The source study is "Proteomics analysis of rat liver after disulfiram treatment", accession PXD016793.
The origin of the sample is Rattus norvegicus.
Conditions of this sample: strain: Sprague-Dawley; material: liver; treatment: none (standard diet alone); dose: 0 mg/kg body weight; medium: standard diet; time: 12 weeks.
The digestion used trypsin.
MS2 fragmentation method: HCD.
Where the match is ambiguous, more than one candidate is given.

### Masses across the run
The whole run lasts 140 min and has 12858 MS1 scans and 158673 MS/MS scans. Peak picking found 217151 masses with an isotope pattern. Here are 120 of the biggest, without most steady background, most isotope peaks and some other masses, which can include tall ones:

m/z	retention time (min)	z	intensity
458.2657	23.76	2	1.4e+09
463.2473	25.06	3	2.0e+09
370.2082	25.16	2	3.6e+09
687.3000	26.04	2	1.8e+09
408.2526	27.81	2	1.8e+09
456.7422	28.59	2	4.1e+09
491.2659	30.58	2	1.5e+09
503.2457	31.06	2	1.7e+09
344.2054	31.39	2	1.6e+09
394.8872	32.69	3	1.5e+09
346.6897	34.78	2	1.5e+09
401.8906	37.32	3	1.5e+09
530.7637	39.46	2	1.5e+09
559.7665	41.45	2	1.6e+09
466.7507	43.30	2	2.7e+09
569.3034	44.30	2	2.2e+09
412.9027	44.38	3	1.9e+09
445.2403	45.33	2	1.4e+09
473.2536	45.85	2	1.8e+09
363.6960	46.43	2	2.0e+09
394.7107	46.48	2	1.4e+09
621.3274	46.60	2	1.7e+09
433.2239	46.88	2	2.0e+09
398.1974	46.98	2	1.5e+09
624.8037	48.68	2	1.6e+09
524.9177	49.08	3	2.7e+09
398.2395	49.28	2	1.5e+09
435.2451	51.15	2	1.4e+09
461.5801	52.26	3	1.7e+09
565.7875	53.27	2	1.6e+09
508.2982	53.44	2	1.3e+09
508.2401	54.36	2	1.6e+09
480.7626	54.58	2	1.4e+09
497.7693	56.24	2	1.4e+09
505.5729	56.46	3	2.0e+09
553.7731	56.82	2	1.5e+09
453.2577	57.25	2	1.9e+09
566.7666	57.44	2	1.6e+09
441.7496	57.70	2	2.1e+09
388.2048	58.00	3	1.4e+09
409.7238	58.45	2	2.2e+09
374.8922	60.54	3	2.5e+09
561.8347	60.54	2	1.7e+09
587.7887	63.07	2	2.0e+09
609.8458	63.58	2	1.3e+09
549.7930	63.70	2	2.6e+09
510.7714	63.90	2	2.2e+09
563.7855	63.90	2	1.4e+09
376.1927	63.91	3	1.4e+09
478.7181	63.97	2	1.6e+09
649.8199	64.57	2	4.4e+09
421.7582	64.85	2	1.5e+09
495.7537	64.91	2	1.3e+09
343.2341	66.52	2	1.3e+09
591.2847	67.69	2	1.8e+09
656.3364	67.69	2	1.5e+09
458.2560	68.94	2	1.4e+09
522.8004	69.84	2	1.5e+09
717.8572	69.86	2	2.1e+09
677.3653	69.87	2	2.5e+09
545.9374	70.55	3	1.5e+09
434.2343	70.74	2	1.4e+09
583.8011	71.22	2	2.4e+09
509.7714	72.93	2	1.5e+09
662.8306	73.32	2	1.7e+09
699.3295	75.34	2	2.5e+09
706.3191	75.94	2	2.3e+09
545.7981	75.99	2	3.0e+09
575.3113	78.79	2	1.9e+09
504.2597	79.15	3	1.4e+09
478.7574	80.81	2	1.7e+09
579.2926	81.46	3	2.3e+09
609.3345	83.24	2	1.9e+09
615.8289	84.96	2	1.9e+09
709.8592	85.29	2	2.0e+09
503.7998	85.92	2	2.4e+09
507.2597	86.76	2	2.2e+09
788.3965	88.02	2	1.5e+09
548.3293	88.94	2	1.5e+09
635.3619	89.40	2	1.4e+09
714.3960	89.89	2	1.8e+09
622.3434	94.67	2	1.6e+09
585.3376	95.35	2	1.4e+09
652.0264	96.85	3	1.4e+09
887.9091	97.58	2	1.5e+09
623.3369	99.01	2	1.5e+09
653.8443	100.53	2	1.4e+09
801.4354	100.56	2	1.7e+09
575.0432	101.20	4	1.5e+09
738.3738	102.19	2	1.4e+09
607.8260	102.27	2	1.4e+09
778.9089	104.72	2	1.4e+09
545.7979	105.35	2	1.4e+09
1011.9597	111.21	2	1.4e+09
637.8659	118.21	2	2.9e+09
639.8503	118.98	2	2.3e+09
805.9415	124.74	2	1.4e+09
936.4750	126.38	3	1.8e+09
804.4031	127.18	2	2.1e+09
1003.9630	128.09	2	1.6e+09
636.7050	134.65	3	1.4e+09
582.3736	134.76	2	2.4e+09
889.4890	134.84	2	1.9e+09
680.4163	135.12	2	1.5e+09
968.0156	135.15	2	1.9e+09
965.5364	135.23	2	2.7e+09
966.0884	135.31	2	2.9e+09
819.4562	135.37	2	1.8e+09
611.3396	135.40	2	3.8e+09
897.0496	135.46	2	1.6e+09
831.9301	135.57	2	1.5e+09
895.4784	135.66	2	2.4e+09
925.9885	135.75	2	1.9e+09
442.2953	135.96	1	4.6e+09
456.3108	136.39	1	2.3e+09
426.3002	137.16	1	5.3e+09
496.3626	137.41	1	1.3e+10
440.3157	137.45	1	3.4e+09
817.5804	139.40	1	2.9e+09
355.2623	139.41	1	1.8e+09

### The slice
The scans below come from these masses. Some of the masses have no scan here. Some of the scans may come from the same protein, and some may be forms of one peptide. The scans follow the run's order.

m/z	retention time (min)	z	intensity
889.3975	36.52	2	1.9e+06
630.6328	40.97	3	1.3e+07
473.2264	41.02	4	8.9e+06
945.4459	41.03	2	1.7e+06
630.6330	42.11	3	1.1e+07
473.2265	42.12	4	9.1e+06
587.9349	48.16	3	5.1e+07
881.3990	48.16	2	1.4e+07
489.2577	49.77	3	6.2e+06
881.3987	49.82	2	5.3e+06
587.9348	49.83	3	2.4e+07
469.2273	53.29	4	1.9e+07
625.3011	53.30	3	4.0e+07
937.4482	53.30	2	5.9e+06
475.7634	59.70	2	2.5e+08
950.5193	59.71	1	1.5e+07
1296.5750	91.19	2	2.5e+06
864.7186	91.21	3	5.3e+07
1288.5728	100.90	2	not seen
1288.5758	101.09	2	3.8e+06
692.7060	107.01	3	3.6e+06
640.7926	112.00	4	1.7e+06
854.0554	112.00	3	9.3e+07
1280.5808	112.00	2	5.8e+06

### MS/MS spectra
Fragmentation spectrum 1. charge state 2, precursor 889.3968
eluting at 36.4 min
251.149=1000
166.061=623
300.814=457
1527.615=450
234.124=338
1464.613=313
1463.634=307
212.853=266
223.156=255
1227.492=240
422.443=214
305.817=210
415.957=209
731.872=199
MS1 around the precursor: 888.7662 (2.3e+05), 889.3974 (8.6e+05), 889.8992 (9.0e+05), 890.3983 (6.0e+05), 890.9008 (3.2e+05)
Proposed peptide: IHGGSVVEM(+15.99)QGDEM(+15.99)TR
Estimated probability: 0.60
Protein: Isocitrate dehydrogenase [NADP] cytoplasmic (Idh1, P41562), if the peptide is right
Peak annotations:
y10: 1227.492
y14: 1527.615
b2: 251.149
y14-CH4SO: 1463.634
a2: 223.156

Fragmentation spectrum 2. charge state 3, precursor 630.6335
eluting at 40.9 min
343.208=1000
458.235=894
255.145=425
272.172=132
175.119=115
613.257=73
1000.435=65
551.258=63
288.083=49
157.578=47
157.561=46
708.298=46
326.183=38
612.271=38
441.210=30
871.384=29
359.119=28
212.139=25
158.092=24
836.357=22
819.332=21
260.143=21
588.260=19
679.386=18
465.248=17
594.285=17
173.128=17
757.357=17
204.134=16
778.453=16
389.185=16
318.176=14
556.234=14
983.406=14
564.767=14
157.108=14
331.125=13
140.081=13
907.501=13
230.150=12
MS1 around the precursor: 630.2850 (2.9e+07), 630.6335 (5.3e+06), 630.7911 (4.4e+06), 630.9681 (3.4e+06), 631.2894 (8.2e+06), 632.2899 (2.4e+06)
Proposed peptide: KIHGGSVVEM(+15.99)QGDEMTR
Estimated probability: 0.90
Protein: Isocitrate dehydrogenase [NADP] cytoplasmic (Idh1, P41562)
Peak annotations:
y1: 175.119
y6: 708.298
y7: 836.357
b7: 679.386
b8: 778.453
b9: 907.501
y1-H2O: 157.108
y1-NH3: 158.092
y7-NH3: 819.332
Likely also present: MKENYEFNGK (2+, m/z 630.29): y2 204.134, b2 260.143, y3 318.176, b3 389.185, y4 465.248, y5 594.285, y6 757.357, y8 1000.435

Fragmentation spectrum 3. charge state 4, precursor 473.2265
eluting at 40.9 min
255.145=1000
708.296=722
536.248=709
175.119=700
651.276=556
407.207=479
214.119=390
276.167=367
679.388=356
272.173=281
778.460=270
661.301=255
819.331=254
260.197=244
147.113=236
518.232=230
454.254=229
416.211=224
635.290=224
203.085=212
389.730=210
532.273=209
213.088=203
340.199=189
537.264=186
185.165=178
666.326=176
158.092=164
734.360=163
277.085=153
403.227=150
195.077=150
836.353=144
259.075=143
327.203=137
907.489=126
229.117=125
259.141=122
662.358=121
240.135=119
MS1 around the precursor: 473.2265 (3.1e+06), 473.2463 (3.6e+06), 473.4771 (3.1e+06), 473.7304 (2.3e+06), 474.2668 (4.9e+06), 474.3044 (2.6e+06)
The same neutral mass as scan 2, in a different charge state and at about the same time. Shared peaks include scan 2's b7, b8, b9, y1, y6 and y7.
Proposed peptide: KIHGGSVVEM(+15.99)QGDEMTR
Estimated probability: 0.99
Protein: Isocitrate dehydrogenase [NADP] cytoplasmic (Idh1, P41562)
Peak annotations:
y1: 175.119
y2: 276.167
y3: 407.207
y4: 536.248
y5: 651.276
y6: 708.296
y7: 836.353
b7: 679.388
b7++: 340.199
b8: 778.460
b8++: 389.730
b9: 907.489
b9++: 454.254
y1-NH3: 158.092
y2-NH3: 259.141
y4-H2O: 518.232
y7-NH3: 819.331
b7-NH3: 662.358
VE internal: 229.117
EM(+15.99)-H2O internal: 259.075
EM(+15.99) internal: 277.085

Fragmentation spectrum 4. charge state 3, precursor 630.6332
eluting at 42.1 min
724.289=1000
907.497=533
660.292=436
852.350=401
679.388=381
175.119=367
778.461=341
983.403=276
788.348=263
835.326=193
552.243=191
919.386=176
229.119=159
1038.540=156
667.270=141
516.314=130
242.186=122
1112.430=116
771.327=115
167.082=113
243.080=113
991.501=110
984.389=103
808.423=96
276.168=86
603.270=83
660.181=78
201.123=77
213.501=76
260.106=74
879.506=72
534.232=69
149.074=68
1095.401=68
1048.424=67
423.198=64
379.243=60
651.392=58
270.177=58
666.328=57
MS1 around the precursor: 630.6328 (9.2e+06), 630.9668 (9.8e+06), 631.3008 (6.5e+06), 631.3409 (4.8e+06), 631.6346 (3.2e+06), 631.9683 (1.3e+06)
Same neutral mass as scan 3, at another charge. A modification may sit on another residue here, which would move the fragments between the two sites. The peaks in common include that scan's b7, b8, b9, y1 and y2.
Proposed peptide: KIHGGSVVEMQGDEM(+15.99)TR
Estimated probability: 0.99
Protein: Isocitrate dehydrogenase [NADP] cytoplasmic (Idh1, P41562)
Peak annotations:
y1: 175.119
y2: 276.168
y3: 423.198
y4: 552.243
y5: 667.270
y6: 724.289
y7: 852.350
y8: 983.403
y9: 1112.430
b2: 242.186
b3: 379.243
b7: 679.388
b8: 778.461
b9: 907.497
b10: 1038.540
y4-H2O: 534.232
y5-CH4SO: 603.270
y6-CH4SO: 660.292
y7-CH4SO: 788.348
y7-NH3: 835.326
y8-CH4SO: 919.386
y9-NH3: 1095.401
a7: 651.392
a9: 879.506
VE-CO internal: 201.123
VE internal: 229.119
MQ internal: 260.106

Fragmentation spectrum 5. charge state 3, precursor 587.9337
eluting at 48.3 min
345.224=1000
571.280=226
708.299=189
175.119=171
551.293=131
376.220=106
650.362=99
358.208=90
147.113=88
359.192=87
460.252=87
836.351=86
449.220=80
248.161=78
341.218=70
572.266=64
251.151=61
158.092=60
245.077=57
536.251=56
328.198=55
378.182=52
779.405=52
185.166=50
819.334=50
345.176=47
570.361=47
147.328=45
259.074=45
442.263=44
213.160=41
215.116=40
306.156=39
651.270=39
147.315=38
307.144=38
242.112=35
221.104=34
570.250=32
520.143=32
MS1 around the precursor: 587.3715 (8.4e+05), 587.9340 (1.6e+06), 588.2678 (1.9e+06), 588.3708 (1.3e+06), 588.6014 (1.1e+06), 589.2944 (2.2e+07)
Compared with scan 3, the neutral mass is about 128.10 Da lighter. Shared peaks include scan 3's y1, y4, y5, y6 and y7. Moved by the same mass: scan 3's b7 to 551.293 (b6 here), b8 to 650.362 (b7 here), b9 to 779.405 (b8 here).
Proposed peptide: IHGGSVVEM(+15.99)QGDEMTR
Estimated probability: 0.99
Protein: Isocitrate dehydrogenase [NADP] cytoplasmic (Idh1, P41562)
Peak annotations:
y1: 175.119
y4: 536.251
y5: 651.270
y6: 708.299
y7: 836.351
b2: 251.151
b6: 551.293
b7: 650.362
b8: 779.405
y1-NH3: 158.092
y7-NH3: 819.334

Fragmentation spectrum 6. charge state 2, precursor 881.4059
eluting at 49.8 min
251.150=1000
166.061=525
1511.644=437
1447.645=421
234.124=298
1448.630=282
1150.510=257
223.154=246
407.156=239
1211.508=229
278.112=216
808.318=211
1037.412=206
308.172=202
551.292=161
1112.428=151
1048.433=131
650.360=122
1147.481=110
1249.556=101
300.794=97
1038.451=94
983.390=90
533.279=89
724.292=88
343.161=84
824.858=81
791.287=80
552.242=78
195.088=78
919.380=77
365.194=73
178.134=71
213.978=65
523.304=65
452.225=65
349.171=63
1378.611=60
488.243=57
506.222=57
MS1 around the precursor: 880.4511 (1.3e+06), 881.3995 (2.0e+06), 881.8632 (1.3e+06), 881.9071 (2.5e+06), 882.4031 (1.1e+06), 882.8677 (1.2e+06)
Same neutral mass as scan 5, in a different charge state. A modification may sit on another residue here, which would move the fragments between the two sites. Shared peaks include that scan's b2, b6 and b7.
Proposed peptide: IHGGSVVEMQGDEM(+15.99)TR
Estimated probability: 0.90
Protein: Isocitrate dehydrogenase [NADP] cytoplasmic (Idh1, P41562)
Peak annotations:
y4: 552.242
y6: 724.292
y8: 983.390
y9: 1112.428
y10: 1211.508
y14: 1511.644
y15++: 824.858
b2: 251.150
b3: 308.172
b4: 365.194
b5: 452.225
b6: 551.292
b7: 650.360
y4-CH4SO: 488.243
y9-CH4SO: 1048.433
y14-CH4SO: 1447.645
b6-H2O: 533.279
a2: 223.154
HG internal: 195.088

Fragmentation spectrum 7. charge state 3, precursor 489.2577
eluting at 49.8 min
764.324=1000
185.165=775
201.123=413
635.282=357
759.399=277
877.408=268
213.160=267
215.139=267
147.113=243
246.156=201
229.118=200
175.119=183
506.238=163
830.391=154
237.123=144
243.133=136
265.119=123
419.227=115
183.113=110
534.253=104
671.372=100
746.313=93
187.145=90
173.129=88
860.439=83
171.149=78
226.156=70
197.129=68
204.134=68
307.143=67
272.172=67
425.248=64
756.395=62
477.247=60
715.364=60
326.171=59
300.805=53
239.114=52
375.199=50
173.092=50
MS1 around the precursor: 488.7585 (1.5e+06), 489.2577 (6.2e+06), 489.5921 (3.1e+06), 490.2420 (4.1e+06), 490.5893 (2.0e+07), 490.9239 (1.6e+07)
Proposed peptide: VEITYTPKDGSQK
Estimated probability: 0.99
Protein: Isocitrate dehydrogenase [NADP] cytoplasmic (Idh1, P41562)
Peak annotations:
y1: 147.113
y4: 419.227
y5: 534.253
y7: 759.399
y8: 860.439
b2: 229.118
y3-NH3++: 173.092
a2: 201.123

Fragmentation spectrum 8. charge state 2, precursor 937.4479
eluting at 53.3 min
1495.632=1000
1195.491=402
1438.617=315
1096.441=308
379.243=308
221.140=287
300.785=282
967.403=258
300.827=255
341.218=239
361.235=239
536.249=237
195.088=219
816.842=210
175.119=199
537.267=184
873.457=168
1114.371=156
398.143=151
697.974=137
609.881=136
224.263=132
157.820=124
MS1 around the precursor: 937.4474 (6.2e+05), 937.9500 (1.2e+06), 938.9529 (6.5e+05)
Against scan 4, the neutral mass is about 16.00 Da lighter. Shared peaks include scan 4's b3 and y1. Shifted by that mass: scan 4's y4 to 536.249, y8 to 967.403, y9 to 1096.441.
Proposed peptide: KIHGGSVVEMQGDEMTR
Estimated probability: 0.90
Protein: Isocitrate dehydrogenase [NADP] cytoplasmic (Idh1, P41562)
Peak annotations:
y1: 175.119
y4: 536.249
y8: 967.403
y9: 1096.441
y10: 1195.491
y13: 1438.617
y14: 1495.632
b3: 379.243
b3-H2O: 361.235
HG internal: 195.088

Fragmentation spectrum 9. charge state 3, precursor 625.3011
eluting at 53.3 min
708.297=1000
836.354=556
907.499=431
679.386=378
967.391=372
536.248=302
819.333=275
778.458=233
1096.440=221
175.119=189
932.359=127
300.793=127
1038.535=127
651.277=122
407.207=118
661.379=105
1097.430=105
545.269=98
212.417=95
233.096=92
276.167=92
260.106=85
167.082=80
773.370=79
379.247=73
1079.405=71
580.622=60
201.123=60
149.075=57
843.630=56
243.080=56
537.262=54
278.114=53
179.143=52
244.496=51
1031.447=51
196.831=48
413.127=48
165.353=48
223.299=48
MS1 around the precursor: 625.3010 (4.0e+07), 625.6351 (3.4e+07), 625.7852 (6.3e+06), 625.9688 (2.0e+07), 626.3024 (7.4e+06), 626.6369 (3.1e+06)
Same neutral mass as scan 8, at another charge and at about the same time. Shared peaks include scan 8's b3, y1, y4, y8 and y9.
Proposed peptide: KIHGGSVVEMQGDEMTR
Estimated probability: 0.99
Protein: Isocitrate dehydrogenase [NADP] cytoplasmic (Idh1, P41562)
Peak annotations:
y1: 175.119
y2: 276.167
y3: 407.207
y4: 536.248
y5: 651.277
y6: 708.297
y7: 836.354
y8: 967.391
y9: 1096.440
b3: 379.247
b7: 679.386
b8: 778.458
b9: 907.499
b10: 1038.535
y7-NH3: 819.333
y9-NH3: 1079.405
b7-H2O: 661.379
MT internal: 233.096
MQ internal: 260.106

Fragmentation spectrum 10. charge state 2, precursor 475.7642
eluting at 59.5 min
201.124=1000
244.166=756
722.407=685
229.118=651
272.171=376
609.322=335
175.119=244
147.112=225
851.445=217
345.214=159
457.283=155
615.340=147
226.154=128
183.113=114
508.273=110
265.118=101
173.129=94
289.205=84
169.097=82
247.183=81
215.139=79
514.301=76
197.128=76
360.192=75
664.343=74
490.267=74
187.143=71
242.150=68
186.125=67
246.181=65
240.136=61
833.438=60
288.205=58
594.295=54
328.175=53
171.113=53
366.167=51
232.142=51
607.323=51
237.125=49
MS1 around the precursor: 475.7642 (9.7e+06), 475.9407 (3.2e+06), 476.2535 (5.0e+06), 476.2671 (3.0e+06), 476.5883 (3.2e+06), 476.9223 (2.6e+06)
Relative to scan 7, the neutral mass is about 515.24 Da lighter. The peaks in common include scan 7's b2 and y1. Moved by the same mass: scan 7's y7 to 244.166 (y2 here).
Proposed peptide: VEITYTPK
Estimated probability: 0.99
Protein: Isocitrate dehydrogenase [NADP] cytoplasmic (Idh1, P41562)
Peak annotations:
y1: 147.112
y2: 244.166
y3: 345.214
y4: 508.273
y5: 609.322
y6: 722.407
y7: 851.445
b2: 229.118
y2-H2O: 226.154
y4-H2O: 490.267
y7-H2O: 833.438
a2: 201.124
IT-CO internal: 187.143
IT-H2O internal: 197.128
IT internal: 215.139
TY internal: 265.118
TYT internal: 366.167

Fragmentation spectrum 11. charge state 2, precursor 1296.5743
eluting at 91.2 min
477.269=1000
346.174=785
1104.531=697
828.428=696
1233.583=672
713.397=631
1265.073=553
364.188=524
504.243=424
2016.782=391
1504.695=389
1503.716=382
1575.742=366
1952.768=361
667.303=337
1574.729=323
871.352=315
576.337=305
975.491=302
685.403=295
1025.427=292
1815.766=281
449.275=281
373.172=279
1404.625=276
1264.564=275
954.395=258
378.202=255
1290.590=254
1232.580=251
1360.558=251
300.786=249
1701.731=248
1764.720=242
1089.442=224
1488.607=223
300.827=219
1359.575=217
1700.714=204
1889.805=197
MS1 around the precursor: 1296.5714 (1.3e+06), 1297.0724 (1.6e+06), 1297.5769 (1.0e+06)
Proposed peptide: VTYLVHDFEEGGGVAM(+15.99)GM(+15.99)YNQDK
Estimated probability: 0.99
Protein: Isocitrate dehydrogenase [NADP] cytoplasmic (Idh1, P41562)
Peak annotations:
y4: 504.243
y5: 667.303
y7: 871.352
y9: 1089.442
y13: 1359.575
y14: 1488.607
y16: 1764.720
y18: 2016.782
b3: 364.188
b4: 477.269
b5: 576.337
b6: 713.397
b7: 828.428
b8: 975.491
b9: 1104.531
b10: 1233.583
b11: 1290.590
b13: 1404.625
b14: 1503.716
b15: 1574.729
y3-NH3: 373.172
y8-CH4SO: 954.395
y9-CH4SO: 1025.427
y16-CH4SO: 1700.714
b3-H2O: 346.174
a4: 449.275
a6: 685.403
parent-CH4SO++: 1264.564
TYL internal: 378.202
parent-CH4SO++ isotope: 1265.073
b15 isotope: 1575.742
y16-CH4SO isotope: 1701.731

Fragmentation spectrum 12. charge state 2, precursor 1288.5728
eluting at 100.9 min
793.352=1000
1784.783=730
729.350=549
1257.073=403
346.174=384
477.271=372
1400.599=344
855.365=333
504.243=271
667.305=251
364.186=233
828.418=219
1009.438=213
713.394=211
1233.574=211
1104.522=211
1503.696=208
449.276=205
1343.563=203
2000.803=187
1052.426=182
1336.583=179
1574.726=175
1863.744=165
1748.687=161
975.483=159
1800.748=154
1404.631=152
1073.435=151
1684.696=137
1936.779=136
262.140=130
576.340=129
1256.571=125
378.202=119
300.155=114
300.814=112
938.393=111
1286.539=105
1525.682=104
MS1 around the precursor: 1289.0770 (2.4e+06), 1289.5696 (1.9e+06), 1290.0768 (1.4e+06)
Relative to scan 11, the neutral mass is about 16.00 Da lighter. Recurring here: scan 11's b8, b9, b10, b13, b14, b15, y4 and y5. Shifted by that mass: scan 11's y7 to 855.365, y9 to 1073.435, y13 to 1343.563, y18 to 2000.803.
Proposed peptide: VTYLVHDFEEGGGVAM(+15.99)GMYNQDK
Estimated probability: 0.95
Protein: Isocitrate dehydrogenase [NADP] cytoplasmic (Idh1, P41562)
Peak annotations:
y2: 262.140
y4: 504.243
y5: 667.305
y7: 855.365
y9: 1073.435
y12: 1286.539
y13: 1343.563
y17: 1863.744
y18: 2000.803
b3: 364.186
b4: 477.271
b5: 576.340
b6: 713.394
b7: 828.418
b8: 975.483
b9: 1104.522
b10: 1233.574
b13: 1404.631
b14: 1503.696
b15: 1574.726
y8-CH4SO: 938.393
y9-CH4SO: 1009.438
b3-H2O: 346.174
a4: 449.276
parent-CH4SO++: 1256.571
TYL internal: 378.202

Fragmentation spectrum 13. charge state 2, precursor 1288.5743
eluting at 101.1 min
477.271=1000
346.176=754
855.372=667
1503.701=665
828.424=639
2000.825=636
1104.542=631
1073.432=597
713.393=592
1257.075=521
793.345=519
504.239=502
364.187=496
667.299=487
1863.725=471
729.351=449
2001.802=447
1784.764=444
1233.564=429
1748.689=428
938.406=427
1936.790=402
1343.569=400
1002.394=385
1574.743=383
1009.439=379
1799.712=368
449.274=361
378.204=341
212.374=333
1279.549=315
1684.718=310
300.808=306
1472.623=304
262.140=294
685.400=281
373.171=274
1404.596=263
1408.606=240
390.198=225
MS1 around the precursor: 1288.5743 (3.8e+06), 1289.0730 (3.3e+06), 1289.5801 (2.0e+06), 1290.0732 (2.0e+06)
Same precursor as scan 12 and at about the same time. Shared peaks include that scan's y2, y4, y5, y7, y9, y13, y17 and y18.
Proposed peptide: VTYLVHDFEEGGGVAM(+15.99)GMYNQDK
Estimated probability: 0.75
Lower-ranked matches: VTYLVHDFEEGGGVAMGM(+15.99)YNQDK, probability 0.25
Protein: Isocitrate dehydrogenase [NADP] cytoplasmic (Idh1, P41562)
Peak annotations, taking the likeliest candidate:
y2: 262.140
y3: 390.198
y4: 504.239
y5: 667.299
y7: 855.372
y8: 1002.394
y9: 1073.432
y13: 1343.569
y14: 1472.623
y17: 1863.725
y18: 2000.825
b3: 364.187
b4: 477.271
b6: 713.393
b7: 828.424
b9: 1104.542
b10: 1233.564
b14: 1503.701
b15: 1574.743
y3-NH3: 373.171
y8-CH4SO: 938.406
y9-CH4SO: 1009.439
y14-CH4SO: 1408.606
y16-CH4SO: 1684.718
b3-H2O: 346.176
a4: 449.274
a6: 685.400
parent-H2O++: 1279.549
TYL internal: 378.204

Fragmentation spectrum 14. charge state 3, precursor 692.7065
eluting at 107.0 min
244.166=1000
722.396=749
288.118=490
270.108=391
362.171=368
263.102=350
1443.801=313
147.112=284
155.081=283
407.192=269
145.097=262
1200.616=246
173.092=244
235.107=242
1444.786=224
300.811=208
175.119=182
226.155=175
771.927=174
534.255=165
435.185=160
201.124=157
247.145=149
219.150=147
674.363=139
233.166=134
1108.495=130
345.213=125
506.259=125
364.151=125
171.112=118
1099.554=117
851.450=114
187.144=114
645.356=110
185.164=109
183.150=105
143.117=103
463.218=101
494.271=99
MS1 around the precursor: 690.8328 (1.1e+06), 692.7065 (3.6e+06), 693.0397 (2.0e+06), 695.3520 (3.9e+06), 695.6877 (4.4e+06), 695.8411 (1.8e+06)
Compared with scan 10, this peptide measures about 1125.58 Da heavier. Recurring here: that scan's y1, y2, y3 and y7.
Proposed peptide: ATDFVVPGPGK(+57.02)VEITYTPK
Estimated probability: 0.65
Protein: Isocitrate dehydrogenase [NADP] cytoplasmic (Idh1, P41562), if the peptide is right
Peak annotations:
y1: 147.112
y2: 244.166
y3: 345.213
y7: 851.450
y11++: 645.356
y14++: 771.927
b2: 173.092
b3: 288.118
b4: 435.185
b5: 534.255
y2-H2O: 226.155
b2-H2O: 155.081
b3-H2O: 270.108
a2: 145.097
a4: 407.192
a5: 506.259
FV-CO internal: 219.150
DF-CO internal: 235.107
FV internal: 247.145
DF internal: 263.102
DFV internal: 362.171
TDF internal: 364.151
TDFV internal: 463.218
PGPGK(+57.02) internal: 494.271

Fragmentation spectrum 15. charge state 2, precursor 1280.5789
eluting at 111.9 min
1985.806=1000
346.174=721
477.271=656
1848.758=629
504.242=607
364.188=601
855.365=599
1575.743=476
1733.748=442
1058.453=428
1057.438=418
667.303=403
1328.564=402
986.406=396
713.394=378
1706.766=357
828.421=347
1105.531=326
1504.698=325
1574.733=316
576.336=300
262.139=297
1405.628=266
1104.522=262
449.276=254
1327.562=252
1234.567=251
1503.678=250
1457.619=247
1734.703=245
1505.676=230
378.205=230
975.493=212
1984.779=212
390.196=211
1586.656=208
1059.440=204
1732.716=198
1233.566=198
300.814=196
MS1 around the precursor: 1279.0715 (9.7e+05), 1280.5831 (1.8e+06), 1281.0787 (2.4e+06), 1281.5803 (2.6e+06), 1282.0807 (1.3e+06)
Compared with scan 12, this peptide measures about 15.99 Da lighter. Shared peaks include that scan's b9, b10, b14, b15, y2, y4, y5 and y7. Shifted by that mass: scan 12's y9 to 1057.438, y13 to 1327.562, y18 to 1984.779.
Proposed peptide: VTYLVHDFEEGGGVAMGMYNQDK
Estimated probability: 0.99
Protein: Isocitrate dehydrogenase [NADP] cytoplasmic (Idh1, P41562)
Peak annotations:
y2: 262.139
y3: 390.196
y4: 504.242
y5: 667.303
y7: 855.365
y8: 986.406
y9: 1057.438
y13: 1327.562
y16: 1732.716
y18: 1984.779
b3: 364.188
b4: 477.271
b5: 576.336
b6: 713.394
b7: 828.421
b8: 975.493
b9: 1104.522
b10: 1233.566
b14: 1503.678
b15: 1574.733
b3-H2O: 346.174
a4: 449.276
b9 isotope: 1105.531
b10 isotope: 1234.567
y13 isotope: 1328.564
b15 isotope: 1575.743

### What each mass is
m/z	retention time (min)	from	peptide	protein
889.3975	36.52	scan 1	IHGGSVVEM(+15.99)QGDEM(+15.99)TR (uncertain)	Idh1, if the peptide is right
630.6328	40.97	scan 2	KIHGGSVVEM(+15.99)QGDEMTR	Idh1
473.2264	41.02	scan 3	KIHGGSVVEM(+15.99)QGDEMTR	Idh1
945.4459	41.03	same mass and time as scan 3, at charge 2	KIHGGSVVEM(+15.99)QGDEMTR	Idh1
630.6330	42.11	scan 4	KIHGGSVVEMQGDEM(+15.99)TR	Idh1
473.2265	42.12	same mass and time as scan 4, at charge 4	KIHGGSVVEMQGDEM(+15.99)TR	Idh1
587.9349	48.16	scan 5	IHGGSVVEM(+15.99)QGDEMTR	Idh1
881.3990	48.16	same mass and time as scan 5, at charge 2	IHGGSVVEM(+15.99)QGDEMTR	Idh1
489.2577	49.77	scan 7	VEITYTPKDGSQK	Idh1
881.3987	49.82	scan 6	IHGGSVVEMQGDEM(+15.99)TR	Idh1
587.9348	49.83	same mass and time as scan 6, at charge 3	IHGGSVVEMQGDEM(+15.99)TR	Idh1
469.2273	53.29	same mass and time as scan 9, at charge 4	KIHGGSVVEMQGDEMTR	Idh1
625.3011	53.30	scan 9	KIHGGSVVEMQGDEMTR	Idh1
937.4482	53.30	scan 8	KIHGGSVVEMQGDEMTR	Idh1
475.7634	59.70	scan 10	VEITYTPK	Idh1
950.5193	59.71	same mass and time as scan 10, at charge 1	VEITYTPK	Idh1
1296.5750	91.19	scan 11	VTYLVHDFEEGGGVAM(+15.99)GM(+15.99)YNQDK	Idh1
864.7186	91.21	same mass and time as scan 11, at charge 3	VTYLVHDFEEGGGVAM(+15.99)GM(+15.99)YNQDK	Idh1
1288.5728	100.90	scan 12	VTYLVHDFEEGGGVAM(+15.99)GMYNQDK	Idh1
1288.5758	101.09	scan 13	VTYLVHDFEEGGGVAM(+15.99)GMYNQDK (site uncertain)	Idh1
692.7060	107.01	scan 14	ATDFVVPGPGK(+57.02)VEITYTPK (uncertain)	Idh1, if the peptide is right
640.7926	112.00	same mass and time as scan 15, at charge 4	VTYLVHDFEEGGGVAMGMYNQDK	Idh1
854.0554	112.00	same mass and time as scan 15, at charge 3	VTYLVHDFEEGGGVAMGMYNQDK	Idh1
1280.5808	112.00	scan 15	VTYLVHDFEEGGGVAMGMYNQDK	Idh1

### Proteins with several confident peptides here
- Scans 2, 3, 4, 5, 6, 7, 8, 9, 10, 11, 12, 13 and 15: 5 peptides of Isocitrate dehydrogenase [NADP] cytoplasmic (Idh1, P41562). These scans cover residues 4-20 and 152-187 of its 414 residues. Scans 1 and 14 may belong here too.